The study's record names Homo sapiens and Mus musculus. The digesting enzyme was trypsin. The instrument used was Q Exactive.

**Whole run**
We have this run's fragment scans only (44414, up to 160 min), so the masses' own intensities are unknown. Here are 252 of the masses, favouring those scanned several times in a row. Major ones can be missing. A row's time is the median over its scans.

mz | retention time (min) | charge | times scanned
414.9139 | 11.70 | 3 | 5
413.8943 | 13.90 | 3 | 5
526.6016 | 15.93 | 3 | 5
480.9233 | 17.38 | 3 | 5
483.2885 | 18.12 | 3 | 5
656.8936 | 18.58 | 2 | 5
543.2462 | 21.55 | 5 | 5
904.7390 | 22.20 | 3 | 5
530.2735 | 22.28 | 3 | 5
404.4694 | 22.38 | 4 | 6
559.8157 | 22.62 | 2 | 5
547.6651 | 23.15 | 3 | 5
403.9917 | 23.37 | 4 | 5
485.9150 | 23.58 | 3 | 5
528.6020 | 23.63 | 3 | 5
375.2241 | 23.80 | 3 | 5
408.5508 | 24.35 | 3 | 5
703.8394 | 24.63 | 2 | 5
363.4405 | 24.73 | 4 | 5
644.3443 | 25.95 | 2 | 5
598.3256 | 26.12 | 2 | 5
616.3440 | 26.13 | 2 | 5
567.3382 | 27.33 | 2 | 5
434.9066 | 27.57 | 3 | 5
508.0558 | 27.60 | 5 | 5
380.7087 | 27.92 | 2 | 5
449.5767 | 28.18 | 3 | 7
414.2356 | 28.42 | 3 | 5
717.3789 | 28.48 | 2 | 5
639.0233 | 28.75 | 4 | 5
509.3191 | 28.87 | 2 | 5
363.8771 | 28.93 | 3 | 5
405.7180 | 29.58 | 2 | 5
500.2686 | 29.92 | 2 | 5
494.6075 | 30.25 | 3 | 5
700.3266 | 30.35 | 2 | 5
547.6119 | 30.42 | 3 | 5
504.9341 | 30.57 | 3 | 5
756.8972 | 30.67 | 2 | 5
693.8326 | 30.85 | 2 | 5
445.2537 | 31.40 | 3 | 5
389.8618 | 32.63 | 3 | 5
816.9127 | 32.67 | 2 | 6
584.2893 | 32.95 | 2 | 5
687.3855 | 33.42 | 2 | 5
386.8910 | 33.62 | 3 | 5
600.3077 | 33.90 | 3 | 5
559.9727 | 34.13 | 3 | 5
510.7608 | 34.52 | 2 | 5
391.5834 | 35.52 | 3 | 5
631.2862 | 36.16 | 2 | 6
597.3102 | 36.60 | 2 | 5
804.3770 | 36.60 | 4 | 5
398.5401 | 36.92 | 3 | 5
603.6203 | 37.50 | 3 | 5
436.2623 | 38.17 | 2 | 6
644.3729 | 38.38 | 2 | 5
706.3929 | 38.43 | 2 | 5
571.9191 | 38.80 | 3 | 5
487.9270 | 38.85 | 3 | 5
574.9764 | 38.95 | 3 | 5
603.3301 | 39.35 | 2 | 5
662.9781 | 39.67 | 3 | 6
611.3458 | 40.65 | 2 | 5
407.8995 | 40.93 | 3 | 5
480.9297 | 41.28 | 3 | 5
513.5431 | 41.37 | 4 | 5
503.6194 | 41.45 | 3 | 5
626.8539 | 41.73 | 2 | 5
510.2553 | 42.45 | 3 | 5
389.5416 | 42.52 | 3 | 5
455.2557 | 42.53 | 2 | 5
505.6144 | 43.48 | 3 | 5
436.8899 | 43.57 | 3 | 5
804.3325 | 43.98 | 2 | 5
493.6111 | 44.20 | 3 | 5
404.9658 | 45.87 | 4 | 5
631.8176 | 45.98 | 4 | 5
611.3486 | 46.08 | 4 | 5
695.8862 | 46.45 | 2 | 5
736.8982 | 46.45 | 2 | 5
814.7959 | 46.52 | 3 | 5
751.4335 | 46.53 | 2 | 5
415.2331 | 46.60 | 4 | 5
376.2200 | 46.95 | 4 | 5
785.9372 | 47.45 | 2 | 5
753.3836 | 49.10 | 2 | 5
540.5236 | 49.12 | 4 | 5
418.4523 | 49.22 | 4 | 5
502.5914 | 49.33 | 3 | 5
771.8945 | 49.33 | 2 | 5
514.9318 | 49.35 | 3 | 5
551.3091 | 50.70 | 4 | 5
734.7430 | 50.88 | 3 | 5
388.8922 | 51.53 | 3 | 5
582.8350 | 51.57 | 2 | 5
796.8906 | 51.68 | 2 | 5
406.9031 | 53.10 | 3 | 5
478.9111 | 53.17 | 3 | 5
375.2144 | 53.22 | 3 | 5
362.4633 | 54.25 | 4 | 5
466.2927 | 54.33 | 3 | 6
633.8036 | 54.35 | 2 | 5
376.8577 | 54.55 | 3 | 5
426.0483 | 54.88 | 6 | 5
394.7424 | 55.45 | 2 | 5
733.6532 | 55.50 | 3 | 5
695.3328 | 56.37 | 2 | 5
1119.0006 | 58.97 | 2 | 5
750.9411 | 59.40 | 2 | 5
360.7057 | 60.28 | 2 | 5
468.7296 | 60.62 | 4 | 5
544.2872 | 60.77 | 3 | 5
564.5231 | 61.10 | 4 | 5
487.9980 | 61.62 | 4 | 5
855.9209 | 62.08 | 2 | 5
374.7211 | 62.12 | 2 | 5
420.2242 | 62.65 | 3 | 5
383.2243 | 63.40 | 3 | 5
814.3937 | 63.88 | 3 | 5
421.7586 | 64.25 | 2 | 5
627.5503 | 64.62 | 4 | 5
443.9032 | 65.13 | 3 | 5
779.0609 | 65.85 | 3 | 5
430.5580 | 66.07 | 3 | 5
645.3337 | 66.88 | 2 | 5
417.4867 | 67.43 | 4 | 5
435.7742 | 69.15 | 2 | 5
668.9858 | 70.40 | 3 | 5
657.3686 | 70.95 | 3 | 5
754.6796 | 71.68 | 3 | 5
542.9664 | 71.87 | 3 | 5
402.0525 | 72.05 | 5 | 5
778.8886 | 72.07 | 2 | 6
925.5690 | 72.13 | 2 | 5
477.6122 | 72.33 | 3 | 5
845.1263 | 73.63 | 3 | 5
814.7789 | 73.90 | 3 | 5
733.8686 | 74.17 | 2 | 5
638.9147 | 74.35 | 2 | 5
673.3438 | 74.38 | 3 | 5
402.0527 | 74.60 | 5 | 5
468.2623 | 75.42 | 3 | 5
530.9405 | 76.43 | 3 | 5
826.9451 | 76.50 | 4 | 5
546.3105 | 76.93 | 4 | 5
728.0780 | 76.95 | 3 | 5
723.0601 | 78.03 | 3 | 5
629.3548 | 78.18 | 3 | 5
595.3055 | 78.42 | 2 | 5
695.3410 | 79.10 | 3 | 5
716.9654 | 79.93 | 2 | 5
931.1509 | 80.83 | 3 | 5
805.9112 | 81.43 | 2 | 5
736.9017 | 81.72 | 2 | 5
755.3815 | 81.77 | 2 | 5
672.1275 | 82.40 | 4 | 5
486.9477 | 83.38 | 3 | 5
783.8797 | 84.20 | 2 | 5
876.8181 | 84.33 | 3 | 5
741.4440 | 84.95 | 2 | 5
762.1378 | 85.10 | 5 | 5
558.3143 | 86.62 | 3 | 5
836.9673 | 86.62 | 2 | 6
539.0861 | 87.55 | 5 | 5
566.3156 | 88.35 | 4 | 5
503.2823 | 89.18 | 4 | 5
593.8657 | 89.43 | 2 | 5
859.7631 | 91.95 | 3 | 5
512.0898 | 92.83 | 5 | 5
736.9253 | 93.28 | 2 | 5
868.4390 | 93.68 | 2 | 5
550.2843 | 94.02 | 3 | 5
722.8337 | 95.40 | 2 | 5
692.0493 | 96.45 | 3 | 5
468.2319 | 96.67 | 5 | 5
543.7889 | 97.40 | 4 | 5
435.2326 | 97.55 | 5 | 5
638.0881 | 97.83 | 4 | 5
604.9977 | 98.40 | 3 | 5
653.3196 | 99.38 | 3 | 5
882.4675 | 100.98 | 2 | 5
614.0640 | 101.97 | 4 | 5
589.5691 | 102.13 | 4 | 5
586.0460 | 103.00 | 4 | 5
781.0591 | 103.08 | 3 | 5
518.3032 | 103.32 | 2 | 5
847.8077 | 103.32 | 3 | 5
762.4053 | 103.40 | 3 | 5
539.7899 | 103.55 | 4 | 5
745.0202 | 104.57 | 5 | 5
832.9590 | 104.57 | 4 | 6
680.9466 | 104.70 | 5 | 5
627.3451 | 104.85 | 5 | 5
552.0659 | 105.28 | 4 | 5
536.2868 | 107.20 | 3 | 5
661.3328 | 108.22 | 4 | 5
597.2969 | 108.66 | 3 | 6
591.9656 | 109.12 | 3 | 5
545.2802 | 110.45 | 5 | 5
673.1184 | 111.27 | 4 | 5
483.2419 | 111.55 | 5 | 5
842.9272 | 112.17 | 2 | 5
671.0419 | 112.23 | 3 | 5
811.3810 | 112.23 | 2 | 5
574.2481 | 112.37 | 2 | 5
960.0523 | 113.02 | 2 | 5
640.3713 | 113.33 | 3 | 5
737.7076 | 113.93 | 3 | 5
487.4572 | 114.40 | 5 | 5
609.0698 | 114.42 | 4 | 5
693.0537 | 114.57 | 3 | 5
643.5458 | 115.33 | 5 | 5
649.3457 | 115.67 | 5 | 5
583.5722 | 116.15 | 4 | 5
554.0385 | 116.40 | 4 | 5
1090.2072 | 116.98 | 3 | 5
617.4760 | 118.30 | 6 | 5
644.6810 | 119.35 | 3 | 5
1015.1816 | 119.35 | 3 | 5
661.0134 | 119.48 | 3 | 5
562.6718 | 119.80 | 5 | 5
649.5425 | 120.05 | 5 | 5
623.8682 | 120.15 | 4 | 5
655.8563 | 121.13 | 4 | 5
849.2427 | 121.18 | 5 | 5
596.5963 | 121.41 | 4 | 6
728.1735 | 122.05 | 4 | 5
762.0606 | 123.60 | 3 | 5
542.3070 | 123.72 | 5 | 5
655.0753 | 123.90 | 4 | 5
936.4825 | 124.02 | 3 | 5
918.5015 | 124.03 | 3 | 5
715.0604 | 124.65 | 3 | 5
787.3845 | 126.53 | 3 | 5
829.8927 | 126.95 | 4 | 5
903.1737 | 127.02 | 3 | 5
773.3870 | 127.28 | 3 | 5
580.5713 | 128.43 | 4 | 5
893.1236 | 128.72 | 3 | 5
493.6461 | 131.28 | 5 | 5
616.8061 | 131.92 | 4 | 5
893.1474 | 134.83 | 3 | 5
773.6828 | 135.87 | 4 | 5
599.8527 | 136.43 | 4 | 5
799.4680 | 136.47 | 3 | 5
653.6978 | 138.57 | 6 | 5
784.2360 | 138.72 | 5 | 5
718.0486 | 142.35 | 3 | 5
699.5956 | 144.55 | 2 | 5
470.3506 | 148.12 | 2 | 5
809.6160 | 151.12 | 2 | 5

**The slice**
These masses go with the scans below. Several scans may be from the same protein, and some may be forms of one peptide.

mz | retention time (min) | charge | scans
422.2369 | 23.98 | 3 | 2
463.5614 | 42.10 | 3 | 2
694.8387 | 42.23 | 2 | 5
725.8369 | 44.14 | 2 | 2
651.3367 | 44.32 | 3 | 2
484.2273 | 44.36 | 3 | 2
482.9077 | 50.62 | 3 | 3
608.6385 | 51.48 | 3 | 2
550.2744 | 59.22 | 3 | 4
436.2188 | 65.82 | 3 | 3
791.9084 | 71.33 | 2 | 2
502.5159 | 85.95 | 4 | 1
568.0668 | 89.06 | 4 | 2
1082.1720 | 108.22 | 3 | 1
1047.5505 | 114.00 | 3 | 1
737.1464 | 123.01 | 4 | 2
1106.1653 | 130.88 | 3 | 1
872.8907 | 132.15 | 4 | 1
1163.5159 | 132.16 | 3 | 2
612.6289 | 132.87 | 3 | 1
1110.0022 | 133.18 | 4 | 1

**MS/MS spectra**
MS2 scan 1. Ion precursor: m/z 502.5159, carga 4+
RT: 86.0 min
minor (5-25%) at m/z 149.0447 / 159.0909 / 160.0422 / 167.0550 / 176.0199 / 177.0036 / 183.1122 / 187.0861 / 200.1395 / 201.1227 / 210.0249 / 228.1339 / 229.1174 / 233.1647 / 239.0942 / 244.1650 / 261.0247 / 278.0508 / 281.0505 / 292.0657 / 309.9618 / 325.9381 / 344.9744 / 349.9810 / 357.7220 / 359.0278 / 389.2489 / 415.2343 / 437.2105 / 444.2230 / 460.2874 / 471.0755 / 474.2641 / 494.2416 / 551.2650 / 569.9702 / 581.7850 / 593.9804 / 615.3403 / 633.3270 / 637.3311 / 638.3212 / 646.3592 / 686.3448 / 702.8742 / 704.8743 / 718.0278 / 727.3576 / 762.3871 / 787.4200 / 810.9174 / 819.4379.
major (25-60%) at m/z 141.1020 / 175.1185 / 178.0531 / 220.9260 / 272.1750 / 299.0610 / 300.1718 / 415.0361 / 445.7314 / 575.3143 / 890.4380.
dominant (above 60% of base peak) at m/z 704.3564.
Ranked matches:
  VEAALDSRKNYNWAITR | 90%
From: Small ribosomal subunit protein mS26 (MRPS26, Q9BYN8)
Marked peaks:
mz,ion
159.0909,Imm-W
175.1185,y1
201.1227,a2
229.1174,b2
389.2489,y3
460.2874,y4
569.9702,y14³⁺
646.3592,y5
704.8743,y11²⁺
762.3871,y12²⁺

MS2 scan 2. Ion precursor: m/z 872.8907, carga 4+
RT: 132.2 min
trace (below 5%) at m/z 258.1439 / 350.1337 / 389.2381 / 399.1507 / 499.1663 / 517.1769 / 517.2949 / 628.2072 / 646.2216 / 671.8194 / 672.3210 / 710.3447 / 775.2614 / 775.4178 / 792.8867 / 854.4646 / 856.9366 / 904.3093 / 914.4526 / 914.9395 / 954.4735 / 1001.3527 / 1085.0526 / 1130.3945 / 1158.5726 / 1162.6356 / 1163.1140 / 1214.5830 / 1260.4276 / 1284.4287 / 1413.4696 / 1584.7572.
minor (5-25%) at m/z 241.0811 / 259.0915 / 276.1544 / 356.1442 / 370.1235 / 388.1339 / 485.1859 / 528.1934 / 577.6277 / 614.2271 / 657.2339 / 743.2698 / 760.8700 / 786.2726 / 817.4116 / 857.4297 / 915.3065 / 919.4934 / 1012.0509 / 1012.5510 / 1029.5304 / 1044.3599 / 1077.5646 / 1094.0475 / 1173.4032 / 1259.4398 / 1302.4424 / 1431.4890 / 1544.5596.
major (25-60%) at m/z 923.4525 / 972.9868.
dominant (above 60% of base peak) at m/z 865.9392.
Ranked matches:
  GDPEEEEEEEEELVDPLTTVREQC(cam)EQLEK | 99%
From: Cytochrome b-c1 complex subunit 6, mitochondrial (UQCRH, P07919) (or a close relative)
Marked peaks:
mz,ion
241.0811,EE-H2O internal
258.1439,y2-H2O
259.0915,EE internal
276.1544,y2
356.1442,PEE internal
370.1235,EEE-H2O internal
388.1339,EEE internal
389.2381,y3
399.1507,b4
485.1859,PEEE internal
517.1769,EEEE internal
517.2949,y4
528.1934,b5
577.6277,y14³⁺
614.2271,PEEEE internal
657.2339,b6
710.3447,y11²⁺
743.2698,PEEEEE internal
760.8700,y12²⁺
786.2726,b7
817.4116,y13²⁺
856.9366,y14-H2O²⁺
857.4297,y14-NH3²⁺
865.9392,y14²⁺
914.4526,y15-H2O²⁺
914.9395,y15-NH3²⁺
923.4525,y15²⁺
972.9868,y16²⁺
1029.5304,y17²⁺
1044.3599,b9
1085.0526,y18-H2O²⁺
1094.0475,y18²⁺
1158.5726,y19²⁺
1173.4032,b10
1214.5830,y20-NH3²⁺
1284.4287,b11-H2O
1302.4424,b11
1413.4696,b12-H2O
1431.4890,b12
1544.5596,b13

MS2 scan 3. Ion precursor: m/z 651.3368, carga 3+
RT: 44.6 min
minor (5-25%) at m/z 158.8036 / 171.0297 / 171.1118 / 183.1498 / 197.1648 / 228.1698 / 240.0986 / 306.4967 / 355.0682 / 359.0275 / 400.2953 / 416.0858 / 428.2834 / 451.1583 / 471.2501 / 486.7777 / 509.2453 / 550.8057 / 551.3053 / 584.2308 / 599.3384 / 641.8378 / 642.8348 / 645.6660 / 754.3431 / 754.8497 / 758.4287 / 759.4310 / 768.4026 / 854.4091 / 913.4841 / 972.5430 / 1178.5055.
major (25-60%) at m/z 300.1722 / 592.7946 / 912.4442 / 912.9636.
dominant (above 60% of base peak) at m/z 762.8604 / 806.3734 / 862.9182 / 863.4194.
Ranked matches:
  KVLSPQDQDVQDNPRGR | 90%
From: 12S rRNA N(4)-cytidine methyltransferase METTL15 (METTL15, A6NJ78)
Marked peaks:
mz,ion
228.1698,b2
300.1722,y5²⁺
428.2834,b4
471.2501,y8²⁺
584.2308,PQDQD internal
592.7946,y10²⁺
599.3384,y5
645.6660,p-NH3³⁺
754.3431,y13-NH3²⁺
754.8497,y13-NH3²⁺ M+1
762.8604,y13²⁺
806.3734,y14²⁺
854.4091,y15-NH3²⁺
862.9182,y15²⁺
863.4194,y15²⁺ M+1
912.4442,y16²⁺

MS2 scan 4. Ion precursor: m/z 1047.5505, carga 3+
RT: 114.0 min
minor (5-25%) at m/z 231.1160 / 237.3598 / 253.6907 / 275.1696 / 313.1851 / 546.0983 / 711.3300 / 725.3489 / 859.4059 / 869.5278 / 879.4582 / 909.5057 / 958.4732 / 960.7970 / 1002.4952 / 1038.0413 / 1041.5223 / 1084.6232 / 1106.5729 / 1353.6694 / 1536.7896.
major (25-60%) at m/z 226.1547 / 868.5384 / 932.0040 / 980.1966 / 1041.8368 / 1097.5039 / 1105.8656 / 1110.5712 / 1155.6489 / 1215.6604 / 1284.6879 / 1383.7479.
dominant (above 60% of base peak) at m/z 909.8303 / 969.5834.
Ranked matches:
  SDPDPKAPANKAFTGFIVEADTPGIQIGRK | 60%
From: Medium-chain specific acyl-CoA dehydrogenase, mitochondrial (ACADM, P11310), if the peptide is right
Marked peaks:
mz,ion
711.3300,b7
868.5384,y8
879.4582,b17²⁺
969.5834,y9
980.1966,y28³⁺
1084.6232,y10
1155.6489,y11
1215.6604,y23²⁺
1284.6879,y12
1383.7479,y13

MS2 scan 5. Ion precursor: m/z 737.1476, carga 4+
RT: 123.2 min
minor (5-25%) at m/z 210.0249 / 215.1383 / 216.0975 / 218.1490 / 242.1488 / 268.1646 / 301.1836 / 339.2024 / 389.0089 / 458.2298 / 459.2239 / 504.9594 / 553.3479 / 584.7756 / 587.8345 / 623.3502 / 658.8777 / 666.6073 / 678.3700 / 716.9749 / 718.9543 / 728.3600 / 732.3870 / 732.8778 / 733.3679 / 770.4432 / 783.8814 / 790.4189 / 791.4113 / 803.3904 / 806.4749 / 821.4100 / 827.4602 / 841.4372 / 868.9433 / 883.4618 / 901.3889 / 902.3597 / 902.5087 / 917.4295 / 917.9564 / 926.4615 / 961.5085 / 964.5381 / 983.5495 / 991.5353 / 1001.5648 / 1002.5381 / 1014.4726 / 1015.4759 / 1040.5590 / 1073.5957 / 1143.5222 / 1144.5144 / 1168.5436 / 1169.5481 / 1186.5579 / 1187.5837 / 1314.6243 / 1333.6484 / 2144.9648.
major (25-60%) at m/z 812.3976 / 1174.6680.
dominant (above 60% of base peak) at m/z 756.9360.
Ranked matches:
  NKEIQDLEESFVPVAAPLGHPRELQK picked at isotope +1 | 90%
From: Neugrin (NGRN, Q9NPE2)
Marked peaks:
mz,ion
242.1488,VAA internal
268.1646,PVA internal
339.2024,PVAA internal
504.9594,y14³⁺
584.7756,b10-H2O²⁺
587.8345,y10²⁺
623.3502,y11²⁺
658.8777,y12²⁺
728.3600,b6
732.3870,p-H2O⁴⁺
756.9360,y14²⁺
770.4432,y6
806.4749,y15²⁺
841.4372,b7
964.5381,y8
1168.5436,b10-H2O
1169.5481,b10-NH3
1174.6680,y10
1186.5579,b10
1333.6484,b11

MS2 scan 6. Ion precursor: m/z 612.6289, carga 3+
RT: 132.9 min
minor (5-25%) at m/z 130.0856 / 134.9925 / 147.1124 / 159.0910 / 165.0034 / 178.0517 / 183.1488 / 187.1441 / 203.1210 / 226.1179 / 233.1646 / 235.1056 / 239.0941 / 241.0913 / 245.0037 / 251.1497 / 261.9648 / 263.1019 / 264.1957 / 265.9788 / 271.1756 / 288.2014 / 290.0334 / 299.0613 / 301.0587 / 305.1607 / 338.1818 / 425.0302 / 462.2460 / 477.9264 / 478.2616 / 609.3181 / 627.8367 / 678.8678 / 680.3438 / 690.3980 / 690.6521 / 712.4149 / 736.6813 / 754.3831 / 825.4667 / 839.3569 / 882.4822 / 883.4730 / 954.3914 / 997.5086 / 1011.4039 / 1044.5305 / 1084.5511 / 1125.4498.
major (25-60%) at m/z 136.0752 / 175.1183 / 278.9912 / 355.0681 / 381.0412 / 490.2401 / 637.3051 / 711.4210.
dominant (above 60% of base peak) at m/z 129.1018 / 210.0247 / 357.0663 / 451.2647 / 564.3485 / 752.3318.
Ranked matches:
  GREFFDSN(deam)GNFLYRI | 99%
From: Neugrin (NGRN, Q9NPE2)
Marked peaks:
mz,ion
136.0752,Imm-Y
271.1756,y2-NH3
288.2014,y2
451.2647,y3
462.2460,a4
490.2401,b4
564.3485,y4
637.3051,b5
711.4210,y5
752.3318,b6
825.4667,y6
839.3569,b7
882.4822,y7
954.3914,b8
997.5086,y8
1011.4039,b9
1084.5511,y9
1125.4498,b10

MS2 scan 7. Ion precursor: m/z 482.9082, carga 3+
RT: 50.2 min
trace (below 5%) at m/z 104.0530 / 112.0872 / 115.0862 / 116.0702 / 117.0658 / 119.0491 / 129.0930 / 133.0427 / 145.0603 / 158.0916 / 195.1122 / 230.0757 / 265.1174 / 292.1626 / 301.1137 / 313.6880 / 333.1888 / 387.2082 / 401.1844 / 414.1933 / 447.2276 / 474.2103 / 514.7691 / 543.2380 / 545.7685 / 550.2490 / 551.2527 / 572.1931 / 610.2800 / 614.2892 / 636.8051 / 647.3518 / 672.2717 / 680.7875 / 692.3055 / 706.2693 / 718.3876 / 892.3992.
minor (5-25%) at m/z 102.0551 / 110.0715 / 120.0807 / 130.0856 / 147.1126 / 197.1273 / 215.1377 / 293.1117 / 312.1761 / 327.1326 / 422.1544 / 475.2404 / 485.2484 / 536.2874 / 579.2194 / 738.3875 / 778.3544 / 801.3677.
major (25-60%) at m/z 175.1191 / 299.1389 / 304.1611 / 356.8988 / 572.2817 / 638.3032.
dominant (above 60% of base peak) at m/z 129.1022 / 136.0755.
Ranked matches:
  ARERLELC(cam)DER | 99%
From: Cytochrome b-c1 complex subunit 6, mitochondrial (UQCRH, P07919)
Marked peaks:
mz,ion
102.0551,Imm-E
112.0872,Imm-R-NH3
133.0427,Imm-C(cam)
158.0916,y1-NH3
175.1191,y1
304.1611,y2
313.6880,b5²⁺
514.7691,b8²⁺
545.7685,y8²⁺
572.2817,b9²⁺
579.2194,y4
636.8051,b10²⁺
692.3055,y5
738.3875,b6-NH3

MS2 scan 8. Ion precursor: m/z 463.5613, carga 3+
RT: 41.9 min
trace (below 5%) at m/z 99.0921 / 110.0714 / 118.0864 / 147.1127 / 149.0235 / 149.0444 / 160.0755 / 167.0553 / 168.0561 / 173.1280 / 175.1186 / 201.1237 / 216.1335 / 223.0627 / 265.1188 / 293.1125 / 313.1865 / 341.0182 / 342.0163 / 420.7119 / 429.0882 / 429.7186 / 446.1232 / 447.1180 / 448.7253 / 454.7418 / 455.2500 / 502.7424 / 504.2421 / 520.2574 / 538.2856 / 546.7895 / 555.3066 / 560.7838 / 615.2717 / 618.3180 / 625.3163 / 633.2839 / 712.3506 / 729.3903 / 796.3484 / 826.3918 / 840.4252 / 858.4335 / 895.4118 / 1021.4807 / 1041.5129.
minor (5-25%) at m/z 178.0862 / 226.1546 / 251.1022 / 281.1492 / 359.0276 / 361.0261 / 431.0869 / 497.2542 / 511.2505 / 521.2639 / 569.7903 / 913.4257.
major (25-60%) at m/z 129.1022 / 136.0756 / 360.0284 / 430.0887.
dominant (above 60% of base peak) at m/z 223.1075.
Ranked matches:
  SYPKSNSSKEYV | 99%
From: Claudin-7 (CLDN7, O95471)
Marked peaks:
mz,ion
118.0864,y1
136.0756,Imm-Y
216.1335,KS internal
223.1075,a2
226.1546,PK internal
251.1022,b2
265.1188,EY-CO internal
281.1492,y2
293.1125,EY internal
313.1865,PKS internal
521.2639,y9²⁺
538.2856,y4
560.7838,y10-H2O²⁺
569.7903,y10²⁺
625.3163,y5
712.3506,y6
826.3918,y7
895.4118,y8-H2O
913.4257,y8
1041.5129,y9

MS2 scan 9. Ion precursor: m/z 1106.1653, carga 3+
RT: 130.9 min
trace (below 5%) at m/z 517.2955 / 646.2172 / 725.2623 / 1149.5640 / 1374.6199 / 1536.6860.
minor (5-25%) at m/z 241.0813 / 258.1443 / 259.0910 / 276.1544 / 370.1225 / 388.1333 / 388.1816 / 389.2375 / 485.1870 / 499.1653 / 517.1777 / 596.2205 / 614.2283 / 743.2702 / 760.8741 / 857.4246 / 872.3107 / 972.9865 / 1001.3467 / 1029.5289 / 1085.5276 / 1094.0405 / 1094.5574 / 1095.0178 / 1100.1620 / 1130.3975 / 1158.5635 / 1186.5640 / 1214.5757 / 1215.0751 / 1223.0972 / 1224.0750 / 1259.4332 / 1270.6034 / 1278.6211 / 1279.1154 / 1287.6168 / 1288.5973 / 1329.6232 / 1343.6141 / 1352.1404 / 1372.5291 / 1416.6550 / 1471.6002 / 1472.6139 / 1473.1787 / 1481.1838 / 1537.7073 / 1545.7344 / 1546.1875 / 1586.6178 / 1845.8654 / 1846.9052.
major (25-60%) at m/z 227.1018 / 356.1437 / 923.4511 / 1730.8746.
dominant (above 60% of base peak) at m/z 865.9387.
Compared with scan 2, this peptide measures about 172.06 Da lighter. Recurring here: that scan's y4, y12²⁺, y14²⁺, y15²⁺, y16²⁺, y17²⁺, y18²⁺ and y19²⁺. Shifted by that mass: scan 2's b5 to 356.1437 (b3 here), b6 to 485.1870 (b4 here), b9 to 872.3107 (b7 here), b10 to 1001.3467 (b8 here), b11 to 1130.3975 (b9 here).
Ranked matches:
  PEEEEEEEEELVDPLTTVREQC(cam)EQLEK | 99%
From: Cytochrome b-c1 complex subunit 6, mitochondrial (UQCRH, P07919) (or a close relative)
Marked peaks:
mz,ion
227.1018,b2
241.0813,EE-H2O internal
258.1443,y2-H2O
259.0910,EE internal
276.1544,y2
356.1437,b3
370.1225,EEE-H2O internal
388.1333,EEE internal
389.2375,y3
485.1870,b4
517.1777,EEEE internal
517.2955,y4
596.2205,b5-H2O
614.2283,b5
725.2623,b6-H2O
743.2702,b6
760.8741,y12²⁺
857.4246,y14-NH3²⁺
865.9387,y14²⁺
872.3107,b7
923.4511,y15²⁺
972.9865,y16²⁺
1001.3467,b8
1029.5289,y17²⁺
1085.5276,y18-NH3²⁺
1094.0405,y18²⁺
1100.1620,p-H2O³⁺
1130.3975,b9
1149.5640,y19-H2O²⁺
1158.5635,y19²⁺
1214.5757,y20-NH3²⁺
1215.0751,y20-NH3²⁺ M+1
1223.0972,y20²⁺
1259.4332,b10
1278.6211,y21-H2O²⁺
1279.1154,y21-H2O²⁺ M+1
1287.6168,y21²⁺
1343.6141,y22-NH3²⁺
1352.1404,y22²⁺
1372.5291,b11
1416.6550,y23²⁺
1471.6002,b12
1472.6139,b12 M+1
1481.1838,y24²⁺
1536.6860,y25-H2O²⁺
1586.6178,b13
1730.8746,y14

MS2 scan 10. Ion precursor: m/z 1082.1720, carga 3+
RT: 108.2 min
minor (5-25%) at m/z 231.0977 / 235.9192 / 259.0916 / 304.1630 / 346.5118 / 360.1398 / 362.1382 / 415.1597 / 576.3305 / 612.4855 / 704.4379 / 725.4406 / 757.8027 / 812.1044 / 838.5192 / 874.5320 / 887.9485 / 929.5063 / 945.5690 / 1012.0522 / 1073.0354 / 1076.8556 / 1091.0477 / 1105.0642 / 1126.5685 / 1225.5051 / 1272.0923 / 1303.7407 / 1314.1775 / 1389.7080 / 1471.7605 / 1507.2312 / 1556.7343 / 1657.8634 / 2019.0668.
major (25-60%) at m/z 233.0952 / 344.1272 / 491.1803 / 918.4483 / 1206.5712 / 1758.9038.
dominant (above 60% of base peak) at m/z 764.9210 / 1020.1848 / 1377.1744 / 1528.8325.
Ranked matches:
  MTEEPLMC(cam)AYC(cam)VTEPGAGSDVAGIKTKAEK picked at isotope +1 | 99%
From: Medium-chain specific acyl-CoA dehydrogenase, mitochondrial (ACADM, P11310)
Marked peaks:
mz,ion
231.0977,TE internal
233.0952,b2
259.0916,EE internal
344.1272,b3-H2O
360.1398,TEE internal
362.1382,b3
491.1803,b4
576.3305,y5
704.4379,y6
764.9210,y16²⁺
874.5320,y8
929.5063,y19²⁺
945.5690,y9
1091.0477,y21²⁺
1126.5685,y22²⁺
1206.5712,y23²⁺
1272.0923,y24²⁺
1303.7407,y13
1377.1744,y26²⁺
1528.8325,y16
1556.7343,y29²⁺
1657.8634,y17
1758.9038,y18

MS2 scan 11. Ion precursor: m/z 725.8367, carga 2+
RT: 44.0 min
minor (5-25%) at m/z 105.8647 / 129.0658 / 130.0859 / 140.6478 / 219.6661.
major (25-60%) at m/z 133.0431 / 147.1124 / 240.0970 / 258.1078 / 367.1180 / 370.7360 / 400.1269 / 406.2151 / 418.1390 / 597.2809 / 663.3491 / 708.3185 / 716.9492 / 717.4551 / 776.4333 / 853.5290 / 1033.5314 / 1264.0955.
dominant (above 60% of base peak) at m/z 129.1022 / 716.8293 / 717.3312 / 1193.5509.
Ranked matches:
  EQC(cam)EQLEKC(cam)VK | 99%
From: Cytochrome b-c1 complex subunit 6, mitochondrial (UQCRH, P07919) (or a close relative)
Marked peaks:
mz,ion
129.1022,y1-H2O
130.0859,y1-NH3
133.0431,Imm-C(cam)
147.1124,y1
240.0970,b2-H2O
258.1078,b2
400.1269,b3-H2O
406.2151,y3
418.1390,b3
597.2809,y9²⁺
663.3491,y5
716.8293,p-H2O²⁺
717.3312,p-NH3²⁺
776.4333,y6
1033.5314,y8
1193.5509,y9

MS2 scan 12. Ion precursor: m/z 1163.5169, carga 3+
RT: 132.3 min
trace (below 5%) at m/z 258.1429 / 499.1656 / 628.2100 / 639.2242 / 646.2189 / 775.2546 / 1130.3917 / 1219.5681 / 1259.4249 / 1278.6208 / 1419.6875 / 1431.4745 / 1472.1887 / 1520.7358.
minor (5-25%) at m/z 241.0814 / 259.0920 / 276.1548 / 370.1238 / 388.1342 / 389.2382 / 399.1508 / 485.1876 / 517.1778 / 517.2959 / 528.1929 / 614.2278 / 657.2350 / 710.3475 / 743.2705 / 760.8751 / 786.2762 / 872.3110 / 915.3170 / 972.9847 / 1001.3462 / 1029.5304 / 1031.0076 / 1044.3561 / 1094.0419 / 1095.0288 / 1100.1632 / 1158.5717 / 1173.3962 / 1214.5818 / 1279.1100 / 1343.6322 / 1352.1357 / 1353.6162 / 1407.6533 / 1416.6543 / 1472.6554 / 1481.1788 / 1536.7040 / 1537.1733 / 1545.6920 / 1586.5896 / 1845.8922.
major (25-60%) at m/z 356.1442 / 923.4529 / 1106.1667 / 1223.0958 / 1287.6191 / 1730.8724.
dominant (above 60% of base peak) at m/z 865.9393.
The same neutral mass as scan 2, in a different charge state and at about the same time. Recurring here: scan 2's y11²⁺, y12²⁺, y14²⁺, y15²⁺, y16²⁺, y17²⁺, y18²⁺ and y19²⁺.
Ranked matches:
  GDPEEEEEEEEELVDPLTTVREQC(cam)EQLEK | 99%
From: Cytochrome b-c1 complex subunit 6, mitochondrial (UQCRH, P07919) (or a close relative)
Marked peaks:
mz,ion
241.0814,EE-H2O internal
258.1429,y2-H2O
259.0920,EE internal
276.1548,y2
356.1442,PEE internal
370.1238,EEE-H2O internal
388.1342,EEE internal
389.2382,y3
399.1508,b4
485.1876,PEEE internal
517.1778,EEEE internal
517.2959,y4
528.1929,b5
614.2278,PEEEE internal
639.2242,b6-H2O
657.2350,b6
710.3475,y11²⁺
743.2705,PEEEEE internal
760.8751,y12²⁺
786.2762,b7
865.9393,y14²⁺
915.3170,b8
923.4529,y15²⁺
972.9847,y16²⁺
1029.5304,y17²⁺
1044.3561,b9
1094.0419,y18²⁺
1106.1667,y27³⁺
1158.5717,y19²⁺
1173.3962,b10
1214.5818,y20-NH3²⁺
1219.5681,y9
1223.0958,y20²⁺
1279.1100,y21-NH3²⁺
1287.6191,y21²⁺
1343.6322,y22-NH3²⁺
1352.1357,y22²⁺
1407.6533,y23-H2O²⁺
1416.6543,y23²⁺
1419.6875,y11
1472.6554,y24-NH3²⁺
1481.1788,y24²⁺
1520.7358,y12
1536.7040,y25-H2O²⁺
1537.1733,y25-NH3²⁺
1545.6920,y25²⁺
1730.8724,y14
1845.8922,y15

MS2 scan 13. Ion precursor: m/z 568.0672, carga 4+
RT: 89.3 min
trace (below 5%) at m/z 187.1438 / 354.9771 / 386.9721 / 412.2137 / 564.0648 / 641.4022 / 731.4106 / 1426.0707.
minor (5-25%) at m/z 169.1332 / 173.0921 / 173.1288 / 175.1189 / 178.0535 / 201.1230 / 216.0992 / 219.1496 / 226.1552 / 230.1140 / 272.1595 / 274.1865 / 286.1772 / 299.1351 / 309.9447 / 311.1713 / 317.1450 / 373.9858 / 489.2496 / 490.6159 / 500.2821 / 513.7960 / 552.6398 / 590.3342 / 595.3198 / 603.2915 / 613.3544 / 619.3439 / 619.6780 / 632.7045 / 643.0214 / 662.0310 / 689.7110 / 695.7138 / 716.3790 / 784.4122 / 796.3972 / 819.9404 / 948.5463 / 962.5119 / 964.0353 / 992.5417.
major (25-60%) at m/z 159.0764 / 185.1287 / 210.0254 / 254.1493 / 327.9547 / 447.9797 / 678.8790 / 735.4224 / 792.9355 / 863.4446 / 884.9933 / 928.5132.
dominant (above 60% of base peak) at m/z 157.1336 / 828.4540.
Ranked matches:
  AITGASLADIMAKRNQKPEVR | 99%
From: Large ribosomal subunit protein eL24 (RPL24, P83731)
Marked peaks:
mz,ion
157.1336,a2
159.0764,TG internal
173.1288,SL-CO internal
175.1189,y1
185.1287,b2
201.1230,SL internal
216.0992,GAS internal
226.1552,KP internal
230.1140,TGA internal
254.1493,ITG-H2O internal
272.1595,ITG internal
274.1865,y2
286.1772,b3
317.1450,TGAS internal
490.6159,y12³⁺
500.2821,y4
513.7960,y8²⁺
552.6398,y14³⁺
590.3342,y15³⁺
613.3544,y10²⁺
619.3439,y16³⁺
619.6780,y16³⁺ M+1
643.0214,y17³⁺
662.0310,y18³⁺
678.8790,y11²⁺
695.7138,y19³⁺
735.4224,y12²⁺
792.9355,y13²⁺
819.9404,y14-NH3²⁺
828.4540,y14²⁺
884.9933,y15²⁺
928.5132,y16²⁺
964.0353,y17²⁺
992.5417,y18²⁺

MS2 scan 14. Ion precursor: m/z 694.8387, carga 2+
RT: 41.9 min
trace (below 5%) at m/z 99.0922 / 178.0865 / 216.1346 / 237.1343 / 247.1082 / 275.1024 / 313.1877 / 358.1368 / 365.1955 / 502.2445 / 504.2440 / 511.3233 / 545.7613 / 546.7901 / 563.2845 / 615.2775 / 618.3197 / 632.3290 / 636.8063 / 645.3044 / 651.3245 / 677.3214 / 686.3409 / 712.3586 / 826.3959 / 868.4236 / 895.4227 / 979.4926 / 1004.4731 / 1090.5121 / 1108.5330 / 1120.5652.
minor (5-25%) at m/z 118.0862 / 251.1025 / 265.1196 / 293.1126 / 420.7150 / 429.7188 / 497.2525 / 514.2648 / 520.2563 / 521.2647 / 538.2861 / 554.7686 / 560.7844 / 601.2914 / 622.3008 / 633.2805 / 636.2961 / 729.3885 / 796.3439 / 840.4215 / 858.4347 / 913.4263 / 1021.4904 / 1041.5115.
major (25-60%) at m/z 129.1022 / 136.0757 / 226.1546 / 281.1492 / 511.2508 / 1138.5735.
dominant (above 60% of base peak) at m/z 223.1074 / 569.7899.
Same neutral mass as scan 8, in a different charge state and at about the same time. Recurring here: scan 8's y2, y4, y6, y7, y8, y9, y9²⁺ and y10²⁺.
Ranked matches:
  SYPKSNSSKEYV | 99%
From: Claudin-7 (CLDN7, O95471)
Marked peaks:
mz,ion
118.0862,y1
136.0757,Imm-Y
216.1346,KS internal
223.1074,a2
226.1546,PK internal
251.1025,b2
265.1196,EY-CO internal
275.1024,EY-H2O internal
281.1492,y2
293.1126,EY internal
313.1877,PKS internal
514.2648,PKSNS internal
521.2647,y9²⁺
538.2861,y4
545.7613,b10-H2O²⁺
554.7686,b10²⁺
560.7844,y10-H2O²⁺
563.2845,b5
569.7899,y10²⁺
601.2914,PKSNSS internal
636.2961,b11²⁺
651.3245,y11²⁺
677.3214,b6
712.3586,y6
826.3959,y7
895.4227,y8-H2O
913.4263,y8
979.4926,b9
1041.5115,y9
1090.5121,b10-H2O
1108.5330,b10
1120.5652,y10-H2O
1138.5735,y10

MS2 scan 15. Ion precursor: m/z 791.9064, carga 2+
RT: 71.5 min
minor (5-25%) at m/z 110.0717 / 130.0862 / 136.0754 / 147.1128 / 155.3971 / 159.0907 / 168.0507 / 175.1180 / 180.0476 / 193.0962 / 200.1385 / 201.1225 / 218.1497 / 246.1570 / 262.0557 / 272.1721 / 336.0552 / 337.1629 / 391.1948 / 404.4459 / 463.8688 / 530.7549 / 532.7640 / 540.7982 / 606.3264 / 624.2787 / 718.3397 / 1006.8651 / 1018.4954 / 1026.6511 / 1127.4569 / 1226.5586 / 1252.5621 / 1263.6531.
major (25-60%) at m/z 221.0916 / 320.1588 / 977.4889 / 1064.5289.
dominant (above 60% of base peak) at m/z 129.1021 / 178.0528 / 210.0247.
Ranked matches:
  GYVAKSPDEAYAIAK | 99%
From: Succinate--CoA ligase [ADP-forming] subunit beta, mitochondrial (SUCLA2, Q9P2R7)
Marked peaks:
mz,ion
129.1021,y1-H2O
130.0862,y1-NH3
136.0754,Imm-Y
147.1128,y1
193.0962,a2
200.1385,y2-H2O
201.1225,y2-NH3
218.1497,y2
221.0916,b2
320.1588,b3
391.1948,b4
532.7640,y10²⁺
606.3264,b6
977.4889,y9
1018.4954,b10
1064.5289,y10
1252.5621,b12
1263.6531,y12

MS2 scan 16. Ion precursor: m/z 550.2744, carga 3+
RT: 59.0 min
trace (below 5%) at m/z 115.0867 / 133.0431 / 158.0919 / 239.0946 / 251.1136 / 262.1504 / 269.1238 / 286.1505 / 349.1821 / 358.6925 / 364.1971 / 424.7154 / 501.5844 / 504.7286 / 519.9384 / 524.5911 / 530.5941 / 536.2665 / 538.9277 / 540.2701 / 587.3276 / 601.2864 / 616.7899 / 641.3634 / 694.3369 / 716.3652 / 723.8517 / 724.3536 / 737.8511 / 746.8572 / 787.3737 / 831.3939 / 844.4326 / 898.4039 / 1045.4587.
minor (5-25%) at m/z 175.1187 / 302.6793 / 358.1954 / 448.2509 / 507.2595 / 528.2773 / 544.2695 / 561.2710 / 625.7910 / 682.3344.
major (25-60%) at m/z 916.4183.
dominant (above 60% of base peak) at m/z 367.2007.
Ranked matches:
  ERLELC(cam)DERVSSR | 99%
From: Cytochrome b-c1 complex subunit 6, mitochondrial (UQCRH, P07919)
Marked peaks:
mz,ion
133.0431,Imm-C(cam)
158.0919,y1-NH3
175.1187,y1
262.1504,y2
269.1238,b2-NH3
286.1505,b2
302.6793,y5²⁺
349.1821,y3
358.1954,y6-H2O²⁺
367.2007,y6²⁺
424.7154,y7²⁺
448.2509,y4
504.7286,y8²⁺
507.2595,y12³⁺
528.2773,b4
544.2695,p-H2O³⁺
561.2710,y9²⁺
587.3276,y5-NH3
601.2864,b9²⁺
616.7899,y10-H2O²⁺
625.7910,y10²⁺
641.3634,b5
682.3344,y11²⁺
694.3369,b11²⁺
716.3652,y6-NH3
737.8511,b12²⁺
831.3939,y7-NH3
898.4039,b7-H2O
916.4183,b7
1045.4587,b8

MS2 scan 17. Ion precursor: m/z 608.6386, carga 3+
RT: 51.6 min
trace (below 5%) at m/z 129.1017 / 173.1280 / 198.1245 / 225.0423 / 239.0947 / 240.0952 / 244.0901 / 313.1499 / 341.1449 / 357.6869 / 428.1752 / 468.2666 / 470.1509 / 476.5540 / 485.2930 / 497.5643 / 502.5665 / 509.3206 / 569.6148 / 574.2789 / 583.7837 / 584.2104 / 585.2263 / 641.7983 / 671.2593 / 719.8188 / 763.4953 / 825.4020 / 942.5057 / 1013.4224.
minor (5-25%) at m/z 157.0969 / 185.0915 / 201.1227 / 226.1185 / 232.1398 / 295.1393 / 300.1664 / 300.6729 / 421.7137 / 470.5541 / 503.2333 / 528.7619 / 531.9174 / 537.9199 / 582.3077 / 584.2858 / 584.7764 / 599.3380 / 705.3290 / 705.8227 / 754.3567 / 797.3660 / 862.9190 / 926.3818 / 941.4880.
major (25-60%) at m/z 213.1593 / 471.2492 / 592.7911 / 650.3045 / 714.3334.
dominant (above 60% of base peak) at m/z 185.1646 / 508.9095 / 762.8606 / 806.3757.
Relative to scan 3, the neutral mass is about 128.09 Da lighter. The peaks in common include scan 3's y5, y8²⁺, y10²⁺, y13²⁺, y14²⁺ and y15²⁺.
Ranked matches:
  VLSPQDQDVQDNPRGR | 99%
From: 12S rRNA N(4)-cytidine methyltransferase METTL15 (METTL15, A6NJ78)
Marked peaks:
mz,ion
157.0969,SP-CO internal
173.1280,LS-CO internal
185.0915,SP internal
185.1646,a2
198.1245,PQ-CO internal
201.1227,LS internal
213.1593,b2
226.1185,PQ internal
232.1398,y2
244.0901,QD internal
295.1393,SPQ-H2O internal
313.1499,SPQ internal
341.1449,PQD internal
357.6869,y6²⁺
421.7137,y7²⁺
428.1752,SPQD internal
468.2666,y4-NH3
471.2492,y8²⁺
485.2930,y4
508.9095,y13³⁺
528.7619,y9²⁺
537.9199,y14³⁺
582.3077,y5-NH3
583.7837,y10-H2O²⁺
592.7911,y10²⁺
599.3380,y5
650.3045,y11²⁺
705.3290,y12-H2O²⁺
705.8227,y12-NH3²⁺
714.3334,y12²⁺
762.8606,y13²⁺
797.3660,y14-H2O²⁺
806.3757,y14²⁺
825.4020,b15²⁺
862.9190,y15²⁺
941.4880,y8

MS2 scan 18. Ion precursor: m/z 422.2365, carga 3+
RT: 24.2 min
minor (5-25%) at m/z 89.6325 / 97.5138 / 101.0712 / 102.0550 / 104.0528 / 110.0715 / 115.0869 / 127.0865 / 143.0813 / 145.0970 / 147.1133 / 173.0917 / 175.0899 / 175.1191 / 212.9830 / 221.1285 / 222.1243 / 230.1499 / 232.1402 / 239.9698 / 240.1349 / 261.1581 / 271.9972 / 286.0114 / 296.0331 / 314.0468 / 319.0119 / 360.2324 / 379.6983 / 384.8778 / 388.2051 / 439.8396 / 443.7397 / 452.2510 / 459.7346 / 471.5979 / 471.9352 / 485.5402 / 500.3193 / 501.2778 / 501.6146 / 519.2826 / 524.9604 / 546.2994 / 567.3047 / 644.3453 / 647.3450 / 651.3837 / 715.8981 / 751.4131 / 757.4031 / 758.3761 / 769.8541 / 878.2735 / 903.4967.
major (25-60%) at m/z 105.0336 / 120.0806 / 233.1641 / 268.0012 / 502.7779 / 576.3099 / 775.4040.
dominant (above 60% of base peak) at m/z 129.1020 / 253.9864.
Ranked matches:
  LFTKQTGEKGR | 99%
From: Succinate--CoA ligase [ADP-forming] subunit beta, mitochondrial (SUCLA2, Q9P2R7)
Marked peaks:
mz,ion
101.0712,Imm-Q
102.0550,Imm-E
120.0806,Imm-F
175.1191,y1
232.1402,y2
233.1641,a2
261.1581,b2
360.2324,y3
379.6983,y7-NH3²⁺
388.2051,y7²⁺
443.7397,y8-NH3²⁺
452.2510,y8²⁺
502.7779,y9²⁺
546.2994,y5
567.3047,y10-H2O²⁺
576.3099,y10²⁺
647.3450,y6
757.4031,y7-H2O
758.3761,y7-NH3
775.4040,y7
903.4967,y8

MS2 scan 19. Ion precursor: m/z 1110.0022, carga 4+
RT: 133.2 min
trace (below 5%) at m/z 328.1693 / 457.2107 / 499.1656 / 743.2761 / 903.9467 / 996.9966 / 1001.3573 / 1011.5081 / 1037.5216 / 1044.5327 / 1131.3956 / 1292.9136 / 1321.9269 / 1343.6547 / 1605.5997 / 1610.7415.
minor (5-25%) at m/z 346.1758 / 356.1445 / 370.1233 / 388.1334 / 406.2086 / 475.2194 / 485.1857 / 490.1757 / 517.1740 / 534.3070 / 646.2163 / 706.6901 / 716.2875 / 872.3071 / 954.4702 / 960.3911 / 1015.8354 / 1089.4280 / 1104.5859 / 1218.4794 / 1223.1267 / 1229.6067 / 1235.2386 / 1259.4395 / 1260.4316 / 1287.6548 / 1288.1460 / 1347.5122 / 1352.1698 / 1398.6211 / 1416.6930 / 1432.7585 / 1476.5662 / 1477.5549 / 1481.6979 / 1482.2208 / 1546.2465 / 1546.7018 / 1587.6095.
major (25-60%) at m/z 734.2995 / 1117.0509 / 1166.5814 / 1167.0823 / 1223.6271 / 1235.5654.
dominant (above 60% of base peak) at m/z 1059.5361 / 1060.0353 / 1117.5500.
Ranked matches:
  MLTESGDPEEEEEEEEELVDPLTTVREQC(cam)EQLEKC(cam)VK | 99%
From: Cytochrome b-c1 complex subunit 6, mitochondrial (UQCRH, P07919) (or a close relative)
Marked peaks:
mz,ion
328.1693,b3-H2O
346.1758,b3
356.1445,PEE internal
370.1233,EEE-H2O internal
388.1334,EEE internal
406.2086,y3
457.2107,b4-H2O
475.2194,b4
485.1857,PEEE internal
517.1740,EEEE internal
534.3070,y4
706.6901,y17³⁺
716.2875,b7-H2O
734.2995,b7
743.2761,PEEEEE internal
903.9467,y14²⁺
954.4702,y15²⁺
960.3911,b9
1059.5361,y17²⁺
1060.0353,y17²⁺ M+1
1089.4280,b10
1117.0509,y18²⁺
1117.5500,y18²⁺ M+1
1166.5814,y19²⁺
1167.0823,y19²⁺ M+1
1218.4794,b11
1223.1267,y20²⁺
1223.6271,y20²⁺ M+1
1235.2386,y30³⁺
1235.5654,y30³⁺ M+1
1287.6548,y21²⁺
1288.1460,y21²⁺ M+1
1343.6547,y22-NH3²⁺
1347.5122,b12
1352.1698,y22²⁺
1416.6930,y23²⁺
1476.5662,b13
1587.6095,b14-H2O
1605.5997,b14

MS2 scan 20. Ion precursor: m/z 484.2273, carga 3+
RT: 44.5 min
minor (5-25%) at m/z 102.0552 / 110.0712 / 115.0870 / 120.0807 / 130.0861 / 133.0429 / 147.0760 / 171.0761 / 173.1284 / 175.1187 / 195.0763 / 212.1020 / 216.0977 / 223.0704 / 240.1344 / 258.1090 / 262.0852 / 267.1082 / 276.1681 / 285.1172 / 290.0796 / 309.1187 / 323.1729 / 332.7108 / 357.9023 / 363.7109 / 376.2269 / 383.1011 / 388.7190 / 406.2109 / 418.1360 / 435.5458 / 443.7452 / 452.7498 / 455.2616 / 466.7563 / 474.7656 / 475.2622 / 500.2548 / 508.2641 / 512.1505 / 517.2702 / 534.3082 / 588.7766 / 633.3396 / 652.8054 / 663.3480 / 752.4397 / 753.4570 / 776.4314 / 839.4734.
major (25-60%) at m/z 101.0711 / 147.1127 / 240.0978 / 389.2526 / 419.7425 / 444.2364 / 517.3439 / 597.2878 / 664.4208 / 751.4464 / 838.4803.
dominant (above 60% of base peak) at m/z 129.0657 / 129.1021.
Same neutral mass as scan 11, in a different charge state. The peaks in common include scan 11's b2, b3, y1, y3, y5, y6 and y9²⁺.
Ranked matches:
  EQC(cam)EQLEKC(cam)VK | 99%
From: Cytochrome b-c1 complex subunit 6, mitochondrial (UQCRH, P07919) (or a close relative)
Marked peaks:
mz,ion
101.0711,Imm-Q
102.0552,a1
129.1021,y1-H2O
130.0861,y1-NH3
133.0429,Imm-C(cam)
147.1127,y1
240.0978,b2-H2O
258.1090,b2
323.1729,y5-H2O²⁺
388.7190,y6²⁺
406.2109,y3
418.1360,b3
443.7452,y7-H2O²⁺
444.2364,y7-NH3²⁺
452.7498,y7²⁺
508.2641,y8-H2O²⁺
517.2702,y8²⁺
534.3082,y4
588.7766,y9-NH3²⁺
597.2878,y9²⁺
652.8054,y10-NH3²⁺
663.3480,y5
776.4314,y6

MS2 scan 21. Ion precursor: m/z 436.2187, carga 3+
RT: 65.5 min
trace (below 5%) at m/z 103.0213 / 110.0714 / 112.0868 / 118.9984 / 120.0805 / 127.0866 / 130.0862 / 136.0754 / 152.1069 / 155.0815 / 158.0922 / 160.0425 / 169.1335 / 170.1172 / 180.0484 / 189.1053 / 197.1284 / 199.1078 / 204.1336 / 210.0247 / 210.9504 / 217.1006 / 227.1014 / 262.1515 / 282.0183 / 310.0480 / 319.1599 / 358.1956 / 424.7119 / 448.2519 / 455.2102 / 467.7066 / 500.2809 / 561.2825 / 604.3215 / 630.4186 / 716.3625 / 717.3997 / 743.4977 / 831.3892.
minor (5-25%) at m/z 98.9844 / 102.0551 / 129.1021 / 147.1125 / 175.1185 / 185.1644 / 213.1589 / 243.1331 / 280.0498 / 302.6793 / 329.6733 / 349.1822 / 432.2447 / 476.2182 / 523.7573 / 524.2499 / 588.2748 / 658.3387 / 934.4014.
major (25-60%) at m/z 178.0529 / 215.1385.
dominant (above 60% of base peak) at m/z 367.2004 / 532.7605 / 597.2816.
Against scan 16, this peptide measures about 342.17 Da lighter. Shared peaks include that scan's y1, y2, y3, y4, y5²⁺, y6²⁺ and y7²⁺.
Ranked matches:
  LELCDERVSSR | 99%
From: Cytochrome b-c1 complex subunit 6, mitochondrial (UQCRH, P07919)
Marked peaks:
mz,ion
102.0551,Imm-E
112.0868,Imm-R-NH3
158.0922,y1-NH3
175.1185,y1
189.1053,LC-CO internal
215.1385,a2
217.1006,LC internal
243.1331,b2
262.1515,y2
302.6793,y5²⁺
349.1822,y3
358.1956,y6-H2O²⁺
367.2004,y6²⁺
424.7119,y7²⁺
448.2519,y4
467.7066,y8-NH3²⁺
476.2182,y8²⁺
523.7573,y9-H2O²⁺
524.2499,y9-NH3²⁺
532.7605,y9²⁺
588.2748,y10-H2O²⁺
597.2816,y10²⁺
716.3625,y6-NH3
831.3892,y7-NH3
934.4014,y8-NH3

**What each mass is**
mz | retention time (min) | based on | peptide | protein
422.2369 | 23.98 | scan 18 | LFTKQTGEKGR | SUCLA2
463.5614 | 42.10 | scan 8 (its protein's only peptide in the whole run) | SYPKSNSSKEYV | CLDN7 (rests on one peptide)
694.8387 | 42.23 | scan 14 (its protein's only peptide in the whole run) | SYPKSNSSKEYV | CLDN7 (rests on one peptide)
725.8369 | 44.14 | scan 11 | EQC(cam)EQLEKC(cam)VK | UQCRH (or a close relative)
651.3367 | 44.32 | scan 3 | KVLSPQDQDVQDNPRGR | METTL15
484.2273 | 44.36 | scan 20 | EQC(cam)EQLEKC(cam)VK | UQCRH (or a close relative)
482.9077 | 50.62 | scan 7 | ARERLELC(cam)DER | UQCRH
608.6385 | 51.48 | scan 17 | VLSPQDQDVQDNPRGR | METTL15
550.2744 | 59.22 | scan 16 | ERLELC(cam)DERVSSR | UQCRH
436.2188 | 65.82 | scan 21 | LELCDERVSSR | UQCRH
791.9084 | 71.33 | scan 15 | GYVAKSPDEAYAIAK | SUCLA2
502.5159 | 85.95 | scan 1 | VEAALDSRKNYNWAITR | MRPS26
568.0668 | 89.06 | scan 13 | AITGASLADIMAKRNQKPEVR | RPL24
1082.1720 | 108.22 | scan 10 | MTEEPLMC(cam)AYC(cam)VTEPGAGSDVAGIKTKAEK picked at isotope +1 | ACADM
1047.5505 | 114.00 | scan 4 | SDPDPKAPANKAFTGFIVEADTPGIQIGRK (uncertain) | ACADM, if the peptide is right
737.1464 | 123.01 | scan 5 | NKEIQDLEESFVPVAAPLGHPRELQK picked at isotope +1 | NGRN
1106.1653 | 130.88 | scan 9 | PEEEEEEEEELVDPLTTVREQC(cam)EQLEK | UQCRH (or a close relative)
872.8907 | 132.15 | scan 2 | GDPEEEEEEEEELVDPLTTVREQC(cam)EQLEK | UQCRH (or a close relative)
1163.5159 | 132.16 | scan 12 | GDPEEEEEEEEELVDPLTTVREQC(cam)EQLEK | UQCRH (or a close relative)
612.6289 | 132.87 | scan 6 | GREFFDSN(deam)GNFLYRI | NGRN
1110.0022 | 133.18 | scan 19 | MLTESGDPEEEEEEEEELVDPLTTVREQC(cam)EQLEKC(cam)VK | UQCRH (or a close relative)

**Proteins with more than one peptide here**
- Scans 2, 7, 9, 11, 12, 16, 19, 20 and 21: 7 peptides of Cytochrome b-c1 complex subunit 6, mitochondrial (UQCRH, P07919). These scans cover residues 9-60 of its 91 residues. 4 of the peptides could also come from a close relative.
- Scans 3 and 17: 2 peptides of 12S rRNA N(4)-cytidine methyltransferase METTL15 (METTL15, A6NJ78). These scans cover residues 381-397 of its 407 residues.
- Scans 5 and 6: 2 peptides of Neugrin (NGRN, Q9NPE2). These scans cover residues 211-236 and 277-291 of its 291 residues.
- Scans 15 and 18: 2 peptides of Succinate--CoA ligase [ADP-forming] subunit beta, mitochondrial (SUCLA2, Q9P2R7). These scans cover residues 74-88 and 140-150 of its 463 residues.